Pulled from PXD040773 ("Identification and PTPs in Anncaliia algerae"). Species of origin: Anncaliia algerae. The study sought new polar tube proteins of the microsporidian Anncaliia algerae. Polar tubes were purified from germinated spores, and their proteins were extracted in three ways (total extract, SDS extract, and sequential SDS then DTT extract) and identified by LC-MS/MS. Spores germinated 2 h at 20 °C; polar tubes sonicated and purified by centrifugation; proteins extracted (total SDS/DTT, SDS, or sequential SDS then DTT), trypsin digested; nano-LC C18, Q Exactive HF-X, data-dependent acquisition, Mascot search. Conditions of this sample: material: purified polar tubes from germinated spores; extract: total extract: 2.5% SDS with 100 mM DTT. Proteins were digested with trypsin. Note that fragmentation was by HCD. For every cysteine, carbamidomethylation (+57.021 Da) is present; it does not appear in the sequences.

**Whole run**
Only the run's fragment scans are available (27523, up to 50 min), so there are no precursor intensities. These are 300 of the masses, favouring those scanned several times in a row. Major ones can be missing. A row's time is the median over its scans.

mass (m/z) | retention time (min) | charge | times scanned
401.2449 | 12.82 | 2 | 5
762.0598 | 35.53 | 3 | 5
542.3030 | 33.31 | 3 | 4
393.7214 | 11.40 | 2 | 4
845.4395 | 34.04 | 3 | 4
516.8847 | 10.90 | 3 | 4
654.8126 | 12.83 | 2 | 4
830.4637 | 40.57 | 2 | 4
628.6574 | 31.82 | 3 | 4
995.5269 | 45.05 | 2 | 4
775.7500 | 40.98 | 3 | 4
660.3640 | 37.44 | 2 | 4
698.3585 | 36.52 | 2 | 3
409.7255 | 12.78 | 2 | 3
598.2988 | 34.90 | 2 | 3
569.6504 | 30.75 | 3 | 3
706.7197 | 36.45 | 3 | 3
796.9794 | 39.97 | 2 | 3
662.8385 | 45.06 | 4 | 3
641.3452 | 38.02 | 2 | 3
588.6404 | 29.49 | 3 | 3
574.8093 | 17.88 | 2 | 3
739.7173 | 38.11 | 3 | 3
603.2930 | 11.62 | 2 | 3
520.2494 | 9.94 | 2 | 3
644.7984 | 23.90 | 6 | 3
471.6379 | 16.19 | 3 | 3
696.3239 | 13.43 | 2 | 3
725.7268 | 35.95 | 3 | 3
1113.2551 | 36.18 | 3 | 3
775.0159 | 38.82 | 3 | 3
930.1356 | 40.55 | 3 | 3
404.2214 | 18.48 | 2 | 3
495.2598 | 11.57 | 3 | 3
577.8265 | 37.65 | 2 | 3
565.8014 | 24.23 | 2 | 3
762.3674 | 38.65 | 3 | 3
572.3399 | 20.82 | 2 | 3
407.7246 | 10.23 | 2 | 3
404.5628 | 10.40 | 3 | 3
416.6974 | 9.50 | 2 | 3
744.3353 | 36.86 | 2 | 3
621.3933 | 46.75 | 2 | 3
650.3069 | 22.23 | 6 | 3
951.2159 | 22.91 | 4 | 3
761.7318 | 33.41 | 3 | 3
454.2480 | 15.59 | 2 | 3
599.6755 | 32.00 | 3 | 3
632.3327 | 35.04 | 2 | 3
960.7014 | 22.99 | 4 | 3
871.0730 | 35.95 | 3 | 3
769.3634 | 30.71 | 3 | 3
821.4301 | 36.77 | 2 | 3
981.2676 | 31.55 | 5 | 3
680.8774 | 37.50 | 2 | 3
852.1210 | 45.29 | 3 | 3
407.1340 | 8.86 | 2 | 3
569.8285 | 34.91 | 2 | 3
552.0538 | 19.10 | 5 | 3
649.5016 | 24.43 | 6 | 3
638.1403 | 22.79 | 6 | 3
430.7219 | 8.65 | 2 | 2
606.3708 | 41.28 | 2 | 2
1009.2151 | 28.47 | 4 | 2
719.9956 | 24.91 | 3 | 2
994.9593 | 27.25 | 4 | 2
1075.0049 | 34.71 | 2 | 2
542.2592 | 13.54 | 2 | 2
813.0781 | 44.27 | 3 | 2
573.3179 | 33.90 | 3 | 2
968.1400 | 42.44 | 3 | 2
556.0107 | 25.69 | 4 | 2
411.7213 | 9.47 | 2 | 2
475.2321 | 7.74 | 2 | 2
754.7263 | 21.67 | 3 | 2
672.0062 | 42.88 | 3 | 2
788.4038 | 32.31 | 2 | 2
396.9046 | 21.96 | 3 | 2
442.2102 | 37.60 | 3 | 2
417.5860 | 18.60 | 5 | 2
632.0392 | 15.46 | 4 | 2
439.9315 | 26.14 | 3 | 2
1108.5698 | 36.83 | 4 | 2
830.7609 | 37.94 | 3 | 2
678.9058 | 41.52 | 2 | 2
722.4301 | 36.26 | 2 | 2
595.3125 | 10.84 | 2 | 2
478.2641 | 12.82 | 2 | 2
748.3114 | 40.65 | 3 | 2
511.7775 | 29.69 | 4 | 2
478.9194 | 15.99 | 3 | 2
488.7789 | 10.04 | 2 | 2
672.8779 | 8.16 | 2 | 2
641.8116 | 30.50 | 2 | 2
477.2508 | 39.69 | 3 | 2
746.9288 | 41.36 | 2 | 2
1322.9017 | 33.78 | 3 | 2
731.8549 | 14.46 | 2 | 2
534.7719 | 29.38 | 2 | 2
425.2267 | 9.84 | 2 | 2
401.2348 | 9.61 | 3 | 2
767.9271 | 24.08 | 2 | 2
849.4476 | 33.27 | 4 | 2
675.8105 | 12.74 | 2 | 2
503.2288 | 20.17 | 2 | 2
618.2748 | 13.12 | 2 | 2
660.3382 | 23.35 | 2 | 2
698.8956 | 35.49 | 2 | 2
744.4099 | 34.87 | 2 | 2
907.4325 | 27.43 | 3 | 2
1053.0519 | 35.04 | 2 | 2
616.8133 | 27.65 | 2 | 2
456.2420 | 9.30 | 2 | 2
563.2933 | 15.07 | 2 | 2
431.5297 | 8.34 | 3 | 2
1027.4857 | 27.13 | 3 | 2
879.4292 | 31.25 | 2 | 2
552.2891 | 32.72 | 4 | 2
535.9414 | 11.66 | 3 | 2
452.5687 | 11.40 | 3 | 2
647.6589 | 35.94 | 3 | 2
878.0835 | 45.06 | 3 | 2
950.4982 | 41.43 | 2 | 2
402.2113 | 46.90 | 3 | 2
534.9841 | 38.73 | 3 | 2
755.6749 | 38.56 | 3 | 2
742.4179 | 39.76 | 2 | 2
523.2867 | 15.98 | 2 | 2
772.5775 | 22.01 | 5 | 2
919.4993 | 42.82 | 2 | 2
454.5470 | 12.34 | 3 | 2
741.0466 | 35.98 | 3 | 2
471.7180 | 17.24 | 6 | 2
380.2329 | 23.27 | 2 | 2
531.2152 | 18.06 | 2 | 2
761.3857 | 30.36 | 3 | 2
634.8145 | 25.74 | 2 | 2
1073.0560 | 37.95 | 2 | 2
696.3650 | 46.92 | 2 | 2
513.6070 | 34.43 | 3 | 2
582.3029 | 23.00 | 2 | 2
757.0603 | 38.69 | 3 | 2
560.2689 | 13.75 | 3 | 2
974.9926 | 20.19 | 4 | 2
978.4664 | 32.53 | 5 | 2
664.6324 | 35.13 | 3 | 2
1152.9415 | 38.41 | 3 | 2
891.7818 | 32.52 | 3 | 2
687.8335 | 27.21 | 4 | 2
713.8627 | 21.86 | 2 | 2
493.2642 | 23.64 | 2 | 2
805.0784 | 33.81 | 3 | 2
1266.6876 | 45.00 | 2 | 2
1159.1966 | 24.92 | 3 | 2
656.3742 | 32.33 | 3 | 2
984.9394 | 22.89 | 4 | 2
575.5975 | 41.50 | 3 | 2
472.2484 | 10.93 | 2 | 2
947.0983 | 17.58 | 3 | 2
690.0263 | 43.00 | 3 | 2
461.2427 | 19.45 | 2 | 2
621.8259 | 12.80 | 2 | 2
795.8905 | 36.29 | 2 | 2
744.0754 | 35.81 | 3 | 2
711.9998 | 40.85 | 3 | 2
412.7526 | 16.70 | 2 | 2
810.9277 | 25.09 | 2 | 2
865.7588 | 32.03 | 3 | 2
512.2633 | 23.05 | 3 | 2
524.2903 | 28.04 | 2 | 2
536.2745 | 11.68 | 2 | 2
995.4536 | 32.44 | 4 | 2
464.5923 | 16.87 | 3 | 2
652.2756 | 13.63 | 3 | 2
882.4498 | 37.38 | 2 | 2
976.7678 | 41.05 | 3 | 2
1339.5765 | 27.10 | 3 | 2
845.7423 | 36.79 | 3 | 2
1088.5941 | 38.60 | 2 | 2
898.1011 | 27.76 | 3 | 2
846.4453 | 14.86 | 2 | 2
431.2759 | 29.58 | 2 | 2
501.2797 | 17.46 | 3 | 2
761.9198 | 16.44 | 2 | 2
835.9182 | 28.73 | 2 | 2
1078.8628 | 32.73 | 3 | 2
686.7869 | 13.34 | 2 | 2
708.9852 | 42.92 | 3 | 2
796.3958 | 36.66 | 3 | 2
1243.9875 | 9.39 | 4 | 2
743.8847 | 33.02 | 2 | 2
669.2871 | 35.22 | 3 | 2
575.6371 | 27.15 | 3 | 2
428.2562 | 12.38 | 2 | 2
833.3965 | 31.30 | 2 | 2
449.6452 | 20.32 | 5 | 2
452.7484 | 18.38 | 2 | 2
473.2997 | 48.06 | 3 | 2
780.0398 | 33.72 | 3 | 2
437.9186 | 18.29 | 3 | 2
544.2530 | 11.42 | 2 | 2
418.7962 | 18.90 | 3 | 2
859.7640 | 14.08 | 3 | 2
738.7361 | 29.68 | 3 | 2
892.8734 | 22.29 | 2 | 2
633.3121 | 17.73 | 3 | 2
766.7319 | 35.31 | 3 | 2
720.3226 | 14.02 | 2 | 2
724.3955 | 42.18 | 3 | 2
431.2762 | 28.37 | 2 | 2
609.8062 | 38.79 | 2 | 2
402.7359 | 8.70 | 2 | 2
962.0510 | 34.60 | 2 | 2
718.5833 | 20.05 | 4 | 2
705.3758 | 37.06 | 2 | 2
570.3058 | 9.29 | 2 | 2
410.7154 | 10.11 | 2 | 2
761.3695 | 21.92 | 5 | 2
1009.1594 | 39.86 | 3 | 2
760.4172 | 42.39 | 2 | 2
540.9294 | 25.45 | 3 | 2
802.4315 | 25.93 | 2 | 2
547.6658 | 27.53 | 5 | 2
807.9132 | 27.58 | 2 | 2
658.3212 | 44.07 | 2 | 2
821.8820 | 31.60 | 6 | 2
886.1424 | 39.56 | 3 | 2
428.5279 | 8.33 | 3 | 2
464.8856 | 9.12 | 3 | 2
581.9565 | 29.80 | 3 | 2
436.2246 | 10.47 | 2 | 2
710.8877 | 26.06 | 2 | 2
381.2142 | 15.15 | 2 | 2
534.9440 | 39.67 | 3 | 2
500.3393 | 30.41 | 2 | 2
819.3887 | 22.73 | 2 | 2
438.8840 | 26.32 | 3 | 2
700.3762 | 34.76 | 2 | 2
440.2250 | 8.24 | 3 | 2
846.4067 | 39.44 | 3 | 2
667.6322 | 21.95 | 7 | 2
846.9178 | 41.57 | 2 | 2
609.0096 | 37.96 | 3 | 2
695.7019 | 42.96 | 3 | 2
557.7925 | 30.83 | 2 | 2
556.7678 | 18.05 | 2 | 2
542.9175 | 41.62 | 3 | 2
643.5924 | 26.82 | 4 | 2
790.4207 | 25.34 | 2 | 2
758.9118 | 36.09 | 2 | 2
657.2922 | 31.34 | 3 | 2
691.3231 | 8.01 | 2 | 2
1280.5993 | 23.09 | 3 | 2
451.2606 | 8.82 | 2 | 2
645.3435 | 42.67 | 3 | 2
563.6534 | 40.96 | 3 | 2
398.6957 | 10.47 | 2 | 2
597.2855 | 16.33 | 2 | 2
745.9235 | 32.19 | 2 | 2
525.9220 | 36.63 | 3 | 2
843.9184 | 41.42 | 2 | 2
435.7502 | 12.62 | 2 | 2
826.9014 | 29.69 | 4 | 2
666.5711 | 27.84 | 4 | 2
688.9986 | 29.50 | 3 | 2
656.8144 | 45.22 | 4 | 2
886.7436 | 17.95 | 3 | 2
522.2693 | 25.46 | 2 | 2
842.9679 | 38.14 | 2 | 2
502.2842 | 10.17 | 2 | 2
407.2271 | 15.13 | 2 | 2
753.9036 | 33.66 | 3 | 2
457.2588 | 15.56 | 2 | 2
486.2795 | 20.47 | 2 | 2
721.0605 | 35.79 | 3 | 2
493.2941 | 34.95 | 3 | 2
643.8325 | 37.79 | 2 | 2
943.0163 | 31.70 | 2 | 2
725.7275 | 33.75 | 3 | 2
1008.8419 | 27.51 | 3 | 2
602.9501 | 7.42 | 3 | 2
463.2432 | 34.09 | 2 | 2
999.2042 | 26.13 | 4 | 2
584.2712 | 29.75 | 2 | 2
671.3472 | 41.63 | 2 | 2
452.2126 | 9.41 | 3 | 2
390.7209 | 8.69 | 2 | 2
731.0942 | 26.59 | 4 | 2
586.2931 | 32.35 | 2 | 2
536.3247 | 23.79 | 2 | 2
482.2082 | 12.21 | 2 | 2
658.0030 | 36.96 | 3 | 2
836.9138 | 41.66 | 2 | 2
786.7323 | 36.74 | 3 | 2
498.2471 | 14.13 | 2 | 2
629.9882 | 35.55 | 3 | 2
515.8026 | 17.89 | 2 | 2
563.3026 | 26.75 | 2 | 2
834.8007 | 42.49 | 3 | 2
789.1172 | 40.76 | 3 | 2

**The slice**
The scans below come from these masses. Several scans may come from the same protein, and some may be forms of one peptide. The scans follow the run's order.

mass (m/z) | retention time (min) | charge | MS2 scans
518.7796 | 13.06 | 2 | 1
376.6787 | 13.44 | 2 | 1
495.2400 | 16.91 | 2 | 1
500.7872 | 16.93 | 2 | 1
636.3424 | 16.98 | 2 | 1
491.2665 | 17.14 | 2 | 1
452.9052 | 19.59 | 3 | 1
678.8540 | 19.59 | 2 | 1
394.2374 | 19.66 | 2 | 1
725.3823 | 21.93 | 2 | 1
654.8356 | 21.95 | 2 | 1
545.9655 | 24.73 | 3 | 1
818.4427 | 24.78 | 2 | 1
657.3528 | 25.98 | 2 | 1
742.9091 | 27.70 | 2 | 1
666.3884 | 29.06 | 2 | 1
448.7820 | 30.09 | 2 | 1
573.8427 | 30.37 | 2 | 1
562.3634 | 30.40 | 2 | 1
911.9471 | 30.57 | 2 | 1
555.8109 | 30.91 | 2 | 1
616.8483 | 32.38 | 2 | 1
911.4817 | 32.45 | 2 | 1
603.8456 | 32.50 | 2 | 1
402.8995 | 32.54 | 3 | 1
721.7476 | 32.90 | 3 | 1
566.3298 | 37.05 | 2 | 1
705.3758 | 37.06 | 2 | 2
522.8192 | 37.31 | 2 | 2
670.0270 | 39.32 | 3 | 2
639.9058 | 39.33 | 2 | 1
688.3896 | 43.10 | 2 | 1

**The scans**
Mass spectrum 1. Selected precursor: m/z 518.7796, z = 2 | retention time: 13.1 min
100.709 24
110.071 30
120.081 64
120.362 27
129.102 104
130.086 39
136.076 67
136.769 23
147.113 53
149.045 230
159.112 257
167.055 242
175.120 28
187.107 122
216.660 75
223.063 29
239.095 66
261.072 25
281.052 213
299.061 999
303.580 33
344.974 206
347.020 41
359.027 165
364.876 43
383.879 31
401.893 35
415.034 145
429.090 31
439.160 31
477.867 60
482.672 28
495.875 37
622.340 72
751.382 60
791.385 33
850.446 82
Candidate: SVVETSISSK
Certainty: 0.90
Alternatives: none in contention
Ion assignments:
y1	147.113
y6	622.340
y7	751.382
y8	850.446
b2	187.107
y1-H2O	129.102
y1-NH3	130.086
a2	159.112

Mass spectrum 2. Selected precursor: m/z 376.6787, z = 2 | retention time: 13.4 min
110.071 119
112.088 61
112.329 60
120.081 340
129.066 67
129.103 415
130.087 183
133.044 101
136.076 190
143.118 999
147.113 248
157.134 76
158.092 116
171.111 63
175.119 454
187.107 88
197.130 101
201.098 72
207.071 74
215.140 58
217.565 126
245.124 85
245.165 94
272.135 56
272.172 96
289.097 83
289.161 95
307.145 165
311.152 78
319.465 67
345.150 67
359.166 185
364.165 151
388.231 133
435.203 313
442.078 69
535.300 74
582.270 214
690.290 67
Candidate: none found

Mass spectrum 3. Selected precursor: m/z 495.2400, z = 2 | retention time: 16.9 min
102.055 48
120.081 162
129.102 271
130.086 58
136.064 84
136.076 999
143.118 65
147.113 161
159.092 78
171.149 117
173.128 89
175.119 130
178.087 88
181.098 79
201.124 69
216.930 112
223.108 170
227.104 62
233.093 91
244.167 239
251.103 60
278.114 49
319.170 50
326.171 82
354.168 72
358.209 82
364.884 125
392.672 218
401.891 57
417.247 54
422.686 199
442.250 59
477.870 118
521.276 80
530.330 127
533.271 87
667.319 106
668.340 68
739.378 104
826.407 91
Candidate: YSAFYNPK
Certainty: 0.99
Alternatives: none in contention
Ion assignments:
y1	147.113
y2	244.167
y3	358.209
y4	521.276
y5	668.340
y6	739.378
y7	826.407
b2	251.103
y1-H2O	129.102
y1-NH3	130.086
b2-H2O	233.093
a2	223.108
int. YN	278.114
immonium F	120.081
immonium Y	136.076

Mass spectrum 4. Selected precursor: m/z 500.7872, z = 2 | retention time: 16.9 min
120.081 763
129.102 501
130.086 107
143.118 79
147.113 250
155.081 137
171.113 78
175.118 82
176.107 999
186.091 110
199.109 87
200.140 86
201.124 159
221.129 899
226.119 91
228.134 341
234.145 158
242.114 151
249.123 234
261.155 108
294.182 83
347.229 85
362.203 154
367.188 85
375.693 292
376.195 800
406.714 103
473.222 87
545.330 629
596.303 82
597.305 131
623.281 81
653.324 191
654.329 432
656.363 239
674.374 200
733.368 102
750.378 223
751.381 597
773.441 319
Candidate: GGIVEPTISK
Certainty: 0.99
Alternatives: none in contention
Ion assignments:
y1	147.113
y2	234.145
y3	347.229
y5	545.330
y6	674.374
y7	773.441
b3	228.134
y1-H2O	129.102
y1-NH3	130.086
y6-H2O	656.363
a3	200.140
Further peaks fit a co-eluting peptide: FTPGSFTNK [z=2] - b2 249.123, y2 261.155, y3 362.203, y5 596.303, y6 653.324, y7 750.378

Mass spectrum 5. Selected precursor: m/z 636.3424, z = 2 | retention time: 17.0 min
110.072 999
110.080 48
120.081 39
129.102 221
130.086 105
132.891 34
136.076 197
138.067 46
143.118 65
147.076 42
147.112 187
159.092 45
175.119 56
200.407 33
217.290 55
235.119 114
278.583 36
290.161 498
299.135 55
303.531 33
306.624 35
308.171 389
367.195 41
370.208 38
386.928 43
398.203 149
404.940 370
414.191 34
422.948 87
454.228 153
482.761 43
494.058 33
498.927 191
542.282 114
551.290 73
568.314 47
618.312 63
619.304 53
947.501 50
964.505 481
Candidate: GIHPSNVISGYK
Certainty: 0.90
Alternatives: none in contention
Ion assignments:
y1	147.112
y3	367.195
y4	454.228
y9	964.505
y9++	482.761
y10++	551.290
b3	308.171
y1-H2O	129.102
y1-NH3	130.086
y10-H2O++	542.282
b3-H2O	290.161
a2	143.118
int. HP	235.119
int. PSN	299.135
int. PSNV	398.203
immonium H	110.072
immonium Y	136.076

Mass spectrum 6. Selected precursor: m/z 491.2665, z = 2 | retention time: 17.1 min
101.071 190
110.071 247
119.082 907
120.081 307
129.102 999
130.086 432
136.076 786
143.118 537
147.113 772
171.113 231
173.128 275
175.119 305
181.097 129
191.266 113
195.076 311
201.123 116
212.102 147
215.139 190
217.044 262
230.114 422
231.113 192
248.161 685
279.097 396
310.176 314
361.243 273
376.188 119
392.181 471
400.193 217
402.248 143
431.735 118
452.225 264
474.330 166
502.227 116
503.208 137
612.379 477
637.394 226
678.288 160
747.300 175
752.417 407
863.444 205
Candidate: TQDYLITK
Certainty: 0.99
Alternatives: none in contention
Ion assignments:
y1	147.113
y2	248.161
y3	361.243
y4	474.330
y5	637.394
y6	752.417
b2	230.114
y1-H2O	129.102
y1-NH3	130.086
y7-NH3	863.444
y7-H2O++	431.735
b2-H2O	212.102
int. DYL	392.181
immonium Q	101.071
immonium Y	136.076

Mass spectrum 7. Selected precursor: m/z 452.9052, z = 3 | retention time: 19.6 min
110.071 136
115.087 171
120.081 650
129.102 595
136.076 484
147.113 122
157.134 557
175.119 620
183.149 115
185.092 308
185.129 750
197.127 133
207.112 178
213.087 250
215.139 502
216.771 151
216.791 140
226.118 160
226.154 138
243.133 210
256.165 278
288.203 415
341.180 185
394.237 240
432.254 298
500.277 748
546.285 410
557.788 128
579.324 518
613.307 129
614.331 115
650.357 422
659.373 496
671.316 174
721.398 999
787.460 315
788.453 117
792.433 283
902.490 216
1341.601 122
Candidate: IEDPDKLEEIR
Certainty: 0.99
Alternatives: none in contention
Ion assignments:
y1	175.119
y2	288.203
y4	546.285
y5	659.373
y6	787.460
y6++	394.237
y7	902.490
y8++	500.277
y9++	557.788
b2	243.133
y10-H2O++	613.307
a2	215.139
int. PDK	341.180

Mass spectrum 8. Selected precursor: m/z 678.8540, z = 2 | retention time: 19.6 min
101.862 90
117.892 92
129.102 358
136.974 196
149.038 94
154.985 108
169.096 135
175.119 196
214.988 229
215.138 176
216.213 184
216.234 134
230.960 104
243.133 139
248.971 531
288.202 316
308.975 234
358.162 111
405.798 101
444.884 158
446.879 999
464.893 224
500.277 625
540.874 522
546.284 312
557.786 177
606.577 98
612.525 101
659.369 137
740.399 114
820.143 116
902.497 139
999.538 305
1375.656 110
Same neutral mass as scan 7, at another charge and at about the same time. Shared peaks include that scan's b2, y1, y2, y4, y5, y7, y8++ and y9++.
Candidate: IEDPDKLEEIR
Certainty: 0.99
Alternatives: none in contention
Ion assignments:
y1	175.119
y2	288.202
y4	546.284
y5	659.369
y7	902.497
y8	999.538
y8++	500.277
y9++	557.786
b2	243.133
b3	358.162
a2	215.138

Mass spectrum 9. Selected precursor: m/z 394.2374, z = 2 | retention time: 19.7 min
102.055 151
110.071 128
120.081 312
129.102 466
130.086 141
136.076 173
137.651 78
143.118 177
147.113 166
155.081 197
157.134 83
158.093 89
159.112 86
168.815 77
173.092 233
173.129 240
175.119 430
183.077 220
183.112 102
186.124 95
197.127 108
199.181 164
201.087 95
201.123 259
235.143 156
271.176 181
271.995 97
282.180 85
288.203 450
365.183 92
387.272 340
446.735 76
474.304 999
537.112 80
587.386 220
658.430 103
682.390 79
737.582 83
Candidate: EALSVLR
Certainty: 0.99
Alternatives: none in contention
Ion assignments:
y1	175.119
y2	288.203
y3	387.272
y4	474.304
y5	587.386
y6	658.430
b2	201.087
y1-NH3	158.093
y2-NH3	271.176
b2-H2O	183.077
a1	102.055
a2	173.092
int. LS-CO	173.129
int. LS-H2O	183.112
int. LS	201.123

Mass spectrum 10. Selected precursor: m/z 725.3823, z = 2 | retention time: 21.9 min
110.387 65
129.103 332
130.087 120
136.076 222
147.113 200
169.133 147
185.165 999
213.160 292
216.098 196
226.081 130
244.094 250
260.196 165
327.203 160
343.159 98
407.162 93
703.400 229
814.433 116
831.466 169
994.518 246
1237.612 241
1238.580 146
Candidate: LVNEYQTNDIIK
Certainty: 0.99
Alternatives: none in contention
Ion assignments:
y1	147.113
y2	260.196
y6	703.400
y7	831.466
y8	994.518
y10	1237.612
b2	213.160
b3	327.203
y1-H2O	129.103
y1-NH3	130.087
y7-NH3	814.433
a2	185.165
int. TN	216.098
int. NE-H2O	226.081
int. NE	244.094
int. VNE	343.159
immonium Y	136.076

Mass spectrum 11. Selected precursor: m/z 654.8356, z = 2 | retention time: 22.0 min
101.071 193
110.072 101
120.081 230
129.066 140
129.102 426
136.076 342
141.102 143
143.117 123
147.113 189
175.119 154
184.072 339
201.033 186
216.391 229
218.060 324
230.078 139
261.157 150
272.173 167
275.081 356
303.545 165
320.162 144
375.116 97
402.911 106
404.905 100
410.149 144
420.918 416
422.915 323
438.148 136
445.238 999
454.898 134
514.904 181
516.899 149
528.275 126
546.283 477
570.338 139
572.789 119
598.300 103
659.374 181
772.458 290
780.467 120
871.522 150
Candidate: GCGYVLITPSGGK
Certainty: 0.99
Alternatives: none in contention
Ion assignments:
y1	147.113
y3	261.157
y5	445.238
y6	546.283
y7	659.374
y8	772.458
y9	871.522
b2	218.060
b3	275.081
b4	438.148
y1-H2O	129.102
y6-H2O	528.275
a4	410.149
int. GYV	320.162
immonium Y	136.076

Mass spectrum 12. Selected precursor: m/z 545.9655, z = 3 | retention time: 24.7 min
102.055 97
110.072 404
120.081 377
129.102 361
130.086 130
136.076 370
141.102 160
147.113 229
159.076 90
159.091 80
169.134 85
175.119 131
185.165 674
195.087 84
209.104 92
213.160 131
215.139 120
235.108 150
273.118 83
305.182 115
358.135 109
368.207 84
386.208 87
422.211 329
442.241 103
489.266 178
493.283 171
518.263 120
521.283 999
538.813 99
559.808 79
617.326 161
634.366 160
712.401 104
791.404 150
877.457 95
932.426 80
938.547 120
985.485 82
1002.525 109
Candidate: HGLNVITGNIQDNIK
Certainty: 0.99
Alternatives: none in contention
Ion assignments:
y1	147.113
y4	489.266
y5	617.326
y9	1002.525
b2	195.087
b4	422.211
b5	521.283
b6	634.366
b7++	368.207
y1-H2O	129.102
y1-NH3	130.086
y6-H2O	712.401
y9-NH3	985.485
int. TG	159.076
int. VI-CO	185.165
int. VI	213.160
int. IT	215.139
int. TGN	273.118
int. QDN	358.135
immonium H	110.072

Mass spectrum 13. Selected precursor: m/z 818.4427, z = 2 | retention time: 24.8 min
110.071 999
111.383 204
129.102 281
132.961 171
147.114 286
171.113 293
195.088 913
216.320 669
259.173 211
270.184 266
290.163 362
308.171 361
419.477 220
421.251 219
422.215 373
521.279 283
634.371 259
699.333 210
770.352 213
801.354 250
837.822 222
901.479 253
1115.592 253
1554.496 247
The same neutral mass as scan 12, at another charge and at about the same time. Recurring here: scan 12's b2, b4, b5, b6 and y1.
Candidate: HGLNVITGNIQDNIK
Certainty: 0.99
Alternatives: none in contention
Ion assignments:
y1	147.114
y8	901.479
y10	1115.592
b2	195.088
b3	308.171
b4	422.215
b5	521.279
b6	634.371
y1-H2O	129.102
b3-H2O	290.163
int. GL	171.113
immonium H	110.071

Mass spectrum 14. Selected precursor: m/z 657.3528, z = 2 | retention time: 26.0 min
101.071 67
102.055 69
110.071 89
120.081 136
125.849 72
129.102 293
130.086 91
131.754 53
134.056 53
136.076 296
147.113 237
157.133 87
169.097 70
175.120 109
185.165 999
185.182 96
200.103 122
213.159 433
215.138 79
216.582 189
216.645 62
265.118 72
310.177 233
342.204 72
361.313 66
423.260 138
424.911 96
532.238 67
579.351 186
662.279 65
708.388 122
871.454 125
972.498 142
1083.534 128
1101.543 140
Candidate: VLETYEGVIYK
Certainty: 0.99
Alternatives: none in contention
Ion assignments:
y1	147.113
y2	310.177
y3	423.260
y5	579.351
y6	708.388
y7	871.454
y8	972.498
y9	1101.543
b2	213.159
b3	342.204
y1-H2O	129.102
y1-NH3	130.086
y9-H2O	1083.534
a2	185.165
int. TY	265.118
immonium E	102.055
immonium Y	136.076

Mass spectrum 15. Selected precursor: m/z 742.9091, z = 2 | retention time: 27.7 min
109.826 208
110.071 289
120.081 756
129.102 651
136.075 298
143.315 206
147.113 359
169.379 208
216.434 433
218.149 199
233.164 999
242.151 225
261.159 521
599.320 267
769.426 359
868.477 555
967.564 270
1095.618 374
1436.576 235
Candidate: IFEGAVVAVSHDIK
Certainty: 0.99
Alternatives: none in contention
Ion assignments:
y1	147.113
y5	599.320
y7	769.426
y8	868.477
y9	967.564
y11	1095.618
b2	261.159
y1-H2O	129.102
a2	233.164
immonium H	110.071
immonium F	120.081

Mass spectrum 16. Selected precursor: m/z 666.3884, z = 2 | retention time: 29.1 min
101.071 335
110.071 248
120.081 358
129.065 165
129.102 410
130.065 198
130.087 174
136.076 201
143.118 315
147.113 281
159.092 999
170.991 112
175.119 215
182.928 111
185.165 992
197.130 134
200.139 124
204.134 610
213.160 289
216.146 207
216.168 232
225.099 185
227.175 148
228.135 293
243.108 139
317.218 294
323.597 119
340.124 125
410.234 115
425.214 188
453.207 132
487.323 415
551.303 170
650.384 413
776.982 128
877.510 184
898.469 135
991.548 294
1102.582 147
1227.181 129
Candidate: IVQNNIYGLLGK
Certainty: 0.99
Alternatives: none in contention
Ion assignments:
y1	147.113
y2	204.134
y3	317.218
y5	487.323
y6	650.384
y8	877.510
y9	991.548
b2	213.160
y1-H2O	129.102
y1-NH3	130.087
y10-NH3	1102.582
a2	185.165
int. VQ-CO	200.139
int. LL	227.175
int. VQ	228.135
int. QN	243.108
immonium Q	101.071
immonium Y	136.076

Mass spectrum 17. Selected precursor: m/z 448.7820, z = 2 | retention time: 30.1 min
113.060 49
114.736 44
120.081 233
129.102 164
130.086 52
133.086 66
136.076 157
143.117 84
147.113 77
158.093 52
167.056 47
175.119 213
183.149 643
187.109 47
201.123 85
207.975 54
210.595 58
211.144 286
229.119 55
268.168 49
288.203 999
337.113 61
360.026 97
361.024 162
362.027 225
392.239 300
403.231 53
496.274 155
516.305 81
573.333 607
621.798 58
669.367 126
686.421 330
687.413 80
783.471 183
Candidate: LPLGIDIR
Certainty: 0.99
Alternatives: none in contention
Ion assignments:
y1	175.119
y2	288.203
y3	403.231
y5	573.333
y6	686.421
y7	783.471
y7++	392.239
b2	211.144
y1-NH3	158.093
a2	183.149
int. ID-CO	201.123
int. ID	229.119
int. PLG	268.168
int. PLGID	496.274

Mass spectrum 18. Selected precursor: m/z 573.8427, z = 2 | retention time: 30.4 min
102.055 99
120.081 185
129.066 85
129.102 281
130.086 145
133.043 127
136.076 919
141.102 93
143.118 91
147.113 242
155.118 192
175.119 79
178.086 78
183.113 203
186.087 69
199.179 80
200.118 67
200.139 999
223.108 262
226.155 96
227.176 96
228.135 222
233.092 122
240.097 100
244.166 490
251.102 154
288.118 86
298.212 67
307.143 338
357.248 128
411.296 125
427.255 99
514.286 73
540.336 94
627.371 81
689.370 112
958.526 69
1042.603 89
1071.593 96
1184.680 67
Candidate: YSEALLIIPK
Certainty: 0.90
Alternatives: none in contention
Ion assignments:
y1	147.113
y2	244.166
y3	357.248
b2	251.102
y1-H2O	129.102
y1-NH3	130.086
y2-H2O	226.155
b2-H2O	233.092
a2	223.108
int. SEA	288.118
int. ALL	298.212
int. ALLI	411.296
int. EALL	427.255
immonium E	102.055
immonium Y	136.076

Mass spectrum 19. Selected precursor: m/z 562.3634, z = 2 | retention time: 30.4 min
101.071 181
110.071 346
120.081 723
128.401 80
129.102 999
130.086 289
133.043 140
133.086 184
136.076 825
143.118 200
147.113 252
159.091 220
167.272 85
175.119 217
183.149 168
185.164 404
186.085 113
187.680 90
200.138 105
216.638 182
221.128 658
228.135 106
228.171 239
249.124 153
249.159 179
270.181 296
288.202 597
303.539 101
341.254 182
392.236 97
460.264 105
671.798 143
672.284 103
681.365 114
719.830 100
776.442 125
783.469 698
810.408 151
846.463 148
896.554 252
Against scan 17, the neutral mass is about 227.16 Da heavier. Shared peaks include that scan's y1, y2, y7 and y7++.
Candidate: VKLPLGIDIR
Certainty: 0.90
Alternatives: none in contention
Ion assignments:
y1	175.119
y2	288.202
y7	783.469
y7++	392.236
y8	896.554
b2	228.171
b3	341.254

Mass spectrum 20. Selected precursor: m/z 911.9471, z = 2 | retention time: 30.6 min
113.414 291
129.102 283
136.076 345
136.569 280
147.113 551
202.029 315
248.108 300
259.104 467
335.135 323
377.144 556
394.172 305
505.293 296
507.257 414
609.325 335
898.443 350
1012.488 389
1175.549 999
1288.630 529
Candidate: ISNGYIYNSTTSFLDK
Certainty: 0.90
Alternatives: none in contention
Ion assignments:
y1	147.113
y5	609.325
y8	898.443
y10	1175.549
y11	1288.630
b9	1012.488
y1-H2O	129.102
int. SNG	259.104
int. NGY	335.135
immonium Y	136.076

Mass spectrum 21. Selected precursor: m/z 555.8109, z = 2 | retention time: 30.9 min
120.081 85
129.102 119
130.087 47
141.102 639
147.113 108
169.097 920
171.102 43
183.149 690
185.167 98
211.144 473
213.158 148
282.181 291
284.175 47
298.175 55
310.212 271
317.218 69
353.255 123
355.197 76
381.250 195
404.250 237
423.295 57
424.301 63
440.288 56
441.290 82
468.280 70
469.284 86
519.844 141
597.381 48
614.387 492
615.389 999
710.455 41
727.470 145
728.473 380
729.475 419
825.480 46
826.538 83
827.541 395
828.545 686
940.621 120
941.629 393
Candidate: DGLDSLLLHK
Certainty: 0.90
Alternatives: none in contention
Ion assignments:
y1	147.113
y2	284.175
y6	710.455
y7	825.480
y1-H2O	129.102
y1-NH3	130.087
Further peaks fit a co-eluting peptide: APIVIPISGLK [z=2] - b2 169.097, b3 282.181, y3 317.218, b4 381.250, y4 404.250, y6 614.387, y7 727.470, y8 826.538

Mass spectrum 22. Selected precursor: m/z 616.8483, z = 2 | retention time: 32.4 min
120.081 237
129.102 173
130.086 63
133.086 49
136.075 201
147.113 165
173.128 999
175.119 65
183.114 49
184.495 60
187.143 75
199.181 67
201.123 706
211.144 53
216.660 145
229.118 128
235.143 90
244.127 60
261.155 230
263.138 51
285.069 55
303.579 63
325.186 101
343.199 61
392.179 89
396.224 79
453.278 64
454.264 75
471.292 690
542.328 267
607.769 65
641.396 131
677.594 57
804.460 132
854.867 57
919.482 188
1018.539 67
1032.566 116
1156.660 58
Candidate: SIIDYVAPINK
Certainty: 0.99
Alternatives: none in contention
Ion assignments:
y1	147.113
y2	261.155
y4	471.292
y5	542.328
y6	641.396
y7	804.460
y8	919.482
y9	1032.566
b2	201.123
y1-H2O	129.102
y1-NH3	130.086
y2-NH3	244.127
y4-H2O	453.278
y4-NH3	454.264
b2-H2O	183.114
a2	173.128
int. PI	211.144
int. ID	229.118
int. YV-CO	235.143
int. YV	263.138
int. PIN	325.186
int. IDY	392.179
int. APIN	396.224
immonium Y	136.075

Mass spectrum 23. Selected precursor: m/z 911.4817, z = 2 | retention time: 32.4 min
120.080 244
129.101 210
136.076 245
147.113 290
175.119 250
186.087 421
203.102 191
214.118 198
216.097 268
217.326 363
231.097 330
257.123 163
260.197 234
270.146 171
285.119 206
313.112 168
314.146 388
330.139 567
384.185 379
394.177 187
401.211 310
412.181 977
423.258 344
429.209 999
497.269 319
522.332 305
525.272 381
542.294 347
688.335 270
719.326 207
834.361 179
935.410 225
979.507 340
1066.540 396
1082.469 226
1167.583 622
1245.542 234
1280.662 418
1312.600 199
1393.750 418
Candidate: SGANVILTSGGIDDVYIK
Certainty: 0.99
Alternatives: none in contention
Ion assignments:
y1	147.113
y2	260.197
y3	423.258
y4	522.332
y9	979.507
y10	1066.540
y11	1167.583
y12	1280.662
y13	1393.750
b3	216.097
b4	330.139
b5	429.209
b6	542.294
y1-H2O	129.101
b4-NH3	313.112
b5-NH3	412.181
b6-NH3	525.272
a5	401.211
int. AN	186.087
int. NV	214.118
immonium Y	136.076

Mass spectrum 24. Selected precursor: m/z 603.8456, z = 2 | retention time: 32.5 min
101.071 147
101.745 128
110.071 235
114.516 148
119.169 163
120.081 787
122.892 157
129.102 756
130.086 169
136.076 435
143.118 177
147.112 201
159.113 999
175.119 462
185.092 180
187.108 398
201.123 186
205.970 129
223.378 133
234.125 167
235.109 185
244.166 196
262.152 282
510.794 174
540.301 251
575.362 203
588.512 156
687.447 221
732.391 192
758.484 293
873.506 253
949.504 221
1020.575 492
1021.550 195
Candidate: SVFDALSALKR
Certainty: 0.99
Alternatives: none in contention
Ion assignments:
y1	175.119
y6	687.447
y7	758.484
y8	873.506
y9	1020.575
y9++	510.794
b2	187.108
a2	159.113
int. LS	201.123
immonium F	120.081

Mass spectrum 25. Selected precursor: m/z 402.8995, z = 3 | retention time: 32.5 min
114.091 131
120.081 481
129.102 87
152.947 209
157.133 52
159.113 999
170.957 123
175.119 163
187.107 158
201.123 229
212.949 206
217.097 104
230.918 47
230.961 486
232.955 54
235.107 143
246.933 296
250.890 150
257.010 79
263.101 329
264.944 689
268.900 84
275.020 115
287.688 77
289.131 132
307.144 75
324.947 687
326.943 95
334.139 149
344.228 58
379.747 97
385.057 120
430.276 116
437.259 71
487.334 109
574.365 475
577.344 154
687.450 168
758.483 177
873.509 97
The same neutral mass as scan 24, at another charge and at about the same time. Shared peaks include scan 24's b2, y1, y6, y7 and y8.
Candidate: SVFDALSALKR
Certainty: 0.99
Alternatives: none in contention
Ion assignments:
y1	175.119
y4	487.334
y5	574.365
y5++	287.688
y6	687.450
y6++	344.228
y7	758.483
y7++	379.747
y8	873.509
y8++	437.259
b2	187.107
a2	159.113
int. FDA	334.139
immonium F	120.081

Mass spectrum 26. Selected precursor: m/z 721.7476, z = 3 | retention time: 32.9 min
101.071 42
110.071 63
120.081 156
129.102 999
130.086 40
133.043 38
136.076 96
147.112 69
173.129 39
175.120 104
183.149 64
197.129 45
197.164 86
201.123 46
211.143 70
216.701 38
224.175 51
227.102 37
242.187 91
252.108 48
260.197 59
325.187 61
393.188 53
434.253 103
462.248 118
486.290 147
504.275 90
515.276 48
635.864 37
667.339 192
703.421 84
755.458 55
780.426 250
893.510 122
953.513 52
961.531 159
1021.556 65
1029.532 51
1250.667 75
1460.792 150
Candidate: KLPINHPITQQILYSLER
Certainty: 0.99
Alternatives: none in contention
Ion assignments:
y1	175.120
y4	504.275
y5	667.339
y6	780.426
y7	893.510
y8	1021.556
y10	1250.667
y12	1460.792
y16++	961.531
b2	242.187
b6	703.421
b11++	635.864
b2-H2O	224.175
int. PIN	325.187
int. PINH	462.248
immonium Q	101.071
immonium H	110.071
immonium Y	136.076

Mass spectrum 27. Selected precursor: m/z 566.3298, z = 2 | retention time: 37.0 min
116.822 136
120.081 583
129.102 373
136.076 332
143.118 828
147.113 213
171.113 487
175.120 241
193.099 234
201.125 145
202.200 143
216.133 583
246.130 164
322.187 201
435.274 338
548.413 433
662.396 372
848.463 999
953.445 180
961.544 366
Candidate: GLLGENILFR
Certainty: 0.99
Alternatives: none in contention
Ion assignments:
y1	175.120
y2	322.187
y3	435.274
y5	662.396
y7	848.463
y8	961.544
b2	171.113
a2	143.118
immonium F	120.081

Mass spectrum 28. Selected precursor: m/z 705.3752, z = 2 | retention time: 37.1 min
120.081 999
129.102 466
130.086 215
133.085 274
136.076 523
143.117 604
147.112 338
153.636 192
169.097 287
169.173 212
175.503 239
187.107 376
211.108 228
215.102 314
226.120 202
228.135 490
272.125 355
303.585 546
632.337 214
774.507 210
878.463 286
Candidate: DVGFIFVNGSINK
Certainty: 0.90
Alternatives: none in contention
Ion assignments:
y1	147.112
y6	632.337
y8	878.463
b2	215.102
b3	272.125
y1-H2O	129.102
y1-NH3	130.086
a2	187.107
int. IN	228.135
immonium F	120.081

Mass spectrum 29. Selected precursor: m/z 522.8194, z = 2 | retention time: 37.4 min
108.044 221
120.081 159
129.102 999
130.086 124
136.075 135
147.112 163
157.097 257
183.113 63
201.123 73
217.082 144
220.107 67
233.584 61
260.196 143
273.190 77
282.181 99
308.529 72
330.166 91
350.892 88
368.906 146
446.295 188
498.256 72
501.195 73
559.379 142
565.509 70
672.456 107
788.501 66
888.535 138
Candidate: GVTDLISVLK
Certainty: 0.99
Alternatives: none in contention
Ion assignments:
y1	147.112
y2	260.196
y4	446.295
y5	559.379
y6	672.456
y8	888.535
b2	157.097
y1-NH3	130.086
a2	129.102
int. VT-H2O	183.113
int. VT	201.123
int. TD	217.082
int. TDL	330.166

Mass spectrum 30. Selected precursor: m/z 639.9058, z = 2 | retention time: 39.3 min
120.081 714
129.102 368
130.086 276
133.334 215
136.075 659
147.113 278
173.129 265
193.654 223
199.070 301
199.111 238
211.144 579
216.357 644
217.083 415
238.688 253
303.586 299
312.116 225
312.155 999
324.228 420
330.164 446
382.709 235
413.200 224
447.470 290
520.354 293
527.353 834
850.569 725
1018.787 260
Candidate: ESIVPLIPVLAK
Certainty: 0.90
Alternatives: none in contention
Ion assignments:
y1	147.113
y5	527.353
y8	850.569
b2	217.083
b3	330.164
y1-H2O	129.102
y1-NH3	130.086
b2-H2O	199.070
b3-H2O	312.155
int. PL	211.144
int. PLI	324.228

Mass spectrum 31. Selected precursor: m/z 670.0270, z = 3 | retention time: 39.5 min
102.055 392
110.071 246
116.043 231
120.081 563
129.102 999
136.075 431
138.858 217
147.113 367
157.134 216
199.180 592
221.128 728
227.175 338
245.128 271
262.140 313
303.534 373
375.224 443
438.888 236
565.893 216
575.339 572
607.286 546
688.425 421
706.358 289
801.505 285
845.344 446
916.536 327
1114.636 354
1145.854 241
Candidate: TFKPFVNEEDLISIIDK
Certainty: 0.90
Alternatives: none in contention
Ion assignments:
y1	147.113
y2	262.140
y3	375.224
y5	575.339
y6	688.425
y7	801.505
y8	916.536
y1-H2O	129.102
a2	221.128
immonium E	102.055
immonium F	120.081

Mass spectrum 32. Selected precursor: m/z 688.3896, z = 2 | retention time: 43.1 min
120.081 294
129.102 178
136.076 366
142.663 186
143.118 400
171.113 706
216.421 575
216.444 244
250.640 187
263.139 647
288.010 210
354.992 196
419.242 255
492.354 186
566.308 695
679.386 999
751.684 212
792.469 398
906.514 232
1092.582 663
Compared with scan 27, the neutral mass is about 244.12 Da heavier. The peaks in common include that scan's b2. Shifted by that mass: scan 27's y1 to 419.242 (y3 here), y2 to 566.308 (y4 here), y3 to 679.386 (y5 here), y5 to 906.514 (y7 here), y7 to 1092.582 (y9 here).
Candidate: GLLGENILFRPF
Certainty: 0.99
Alternatives: none in contention
Ion assignments:
y2	263.139
y3	419.242
y4	566.308
y5	679.386
y6	792.469
y7	906.514
y9	1092.582
b2	171.113
a2	143.118
immonium F	120.081

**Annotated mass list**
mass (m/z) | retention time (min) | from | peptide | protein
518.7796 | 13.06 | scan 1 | SVVETSISSK | T-complex protein 1, alpha subunit (A0A059F1W6)
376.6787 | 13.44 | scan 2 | no label | -
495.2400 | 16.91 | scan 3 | YSAFYNPK | Uncharacterized protein (A0A059EX10)
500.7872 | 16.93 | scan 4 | GGIVEPTISK | T-complex protein 1, alpha subunit (A0A059F1W6)
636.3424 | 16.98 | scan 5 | GIHPSNVISGYK | T-complex protein 1, alpha subunit (A0A059F1W6)
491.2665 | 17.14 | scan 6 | TQDYLITK | Uncharacterized protein (A0A059EYM2)
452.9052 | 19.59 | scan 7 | IEDPDKLEEIR | T-complex protein 1, alpha subunit (A0A059F1W6)
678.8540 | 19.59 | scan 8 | IEDPDKLEEIR | T-complex protein 1, alpha subunit (A0A059F1W6)
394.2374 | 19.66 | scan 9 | EALSVLR | Importin N-terminal domain-containing protein (A0A059EWL8)
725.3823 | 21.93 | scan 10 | LVNEYQTNDIIK | Uncharacterized protein (A0A059EYM2)
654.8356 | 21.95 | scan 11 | GCGYVLITPSGGK | 40S ribosomal protein S27 (A0A059EXA9)
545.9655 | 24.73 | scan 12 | HGLNVITGNIQDNIK | T-complex protein 1, alpha subunit (A0A059F1W6)
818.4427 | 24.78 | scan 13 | HGLNVITGNIQDNIK | T-complex protein 1, alpha subunit (A0A059F1W6)
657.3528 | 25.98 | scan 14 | VLETYEGVIYK | Uncharacterized protein (A0A059EYM2)
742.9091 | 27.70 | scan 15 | IFEGAVVAVSHDIK | ABC transporter domain-containing protein (A0A059F5G9)
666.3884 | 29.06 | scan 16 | IVQNNIYGLLGK | ABC transporter domain-containing protein (A0A059F5G9)
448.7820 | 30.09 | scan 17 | LPLGIDIR | T-complex protein 1, alpha subunit (A0A059F1W6)
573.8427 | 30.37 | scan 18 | YSEALLIIPK | T-complex protein 1, alpha subunit (A0A059F1W6)
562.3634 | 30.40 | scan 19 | VKLPLGIDIR | T-complex protein 1, alpha subunit (A0A059F1W6)
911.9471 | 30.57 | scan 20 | ISNGYIYNSTTSFLDK | Uncharacterized protein (A0A059EYM2)
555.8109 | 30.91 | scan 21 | DGLDSLLLHK | ABC transporter domain-containing protein (A0A059F5G9)
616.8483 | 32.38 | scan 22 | SIIDYVAPINK | ABC transporter domain-containing protein (A0A059F5G9)
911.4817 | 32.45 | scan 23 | SGANVILTSGGIDDVYIK | T-complex protein 1, alpha subunit (A0A059F1W6)
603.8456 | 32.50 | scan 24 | SVFDALSALKR | T-complex protein 1, alpha subunit (A0A059F1W6)
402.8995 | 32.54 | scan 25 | SVFDALSALKR | T-complex protein 1, alpha subunit (A0A059F1W6)
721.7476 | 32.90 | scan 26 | KLPINHPITQQILYSLER | Uncharacterized protein (A0A059EYM2)
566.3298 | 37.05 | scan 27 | GLLGENILFR | 40S ribosomal protein S27 (A0A059EXA9)
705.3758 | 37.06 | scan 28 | DVGFIFVNGSINK | Uncharacterized protein (A0A059EYM2)
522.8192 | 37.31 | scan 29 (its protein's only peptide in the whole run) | GVTDLISVLK | Uncharacterized protein (A0A059F426) (rests on one peptide)
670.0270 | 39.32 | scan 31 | TFKPFVNEEDLISIIDK | ABC transporter domain-containing protein (A0A059F5G9)
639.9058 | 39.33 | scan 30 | ESIVPLIPVLAK | Importin N-terminal domain-containing protein (A0A059EWL8)
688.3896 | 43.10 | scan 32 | GLLGENILFRPF | 40S ribosomal protein S27 (A0A059EXA9)

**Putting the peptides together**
- Scans 1, 4, 5, 7, 8, 12, 13, 17, 18, 19, 23, 24 and 25: 10 peptides of T-complex protein 1, alpha subunit (H312_01621, A0A059F1W6). These scans cover residues 115-126, 154-163, 250-270, 287-304, 394-404, 444-453 and 485-509 of its 537 residues.
- Scans 6, 10, 14, 20, 26 and 28: 6 peptides of Uncharacterized protein (H312_02789, A0A059EYM2). These scans cover residues 58-75, 96-107, 232-244, 246-256, 269-284 and 384-391 of its 407 residues.
- Scans 9 and 30: 2 peptides of Importin N-terminal domain-containing protein (H312_03491, A0A059EWL8). These scans cover residues 391-402 and 823-829 of its 829 residues.
- Scans 11, 27 and 32: 3 peptides of 40S ribosomal protein S27 (H312_03228, A0A059EXA9). These scans cover residues 57-81 of its 86 residues.
- Scans 15, 16, 21, 22 and 31: 5 peptides of ABC transporter domain-containing protein (H312_00257, A0A059F5G9). These scans cover residues 31-47, 113-124, 161-171, 520-533 and 555-564 of its 566 residues.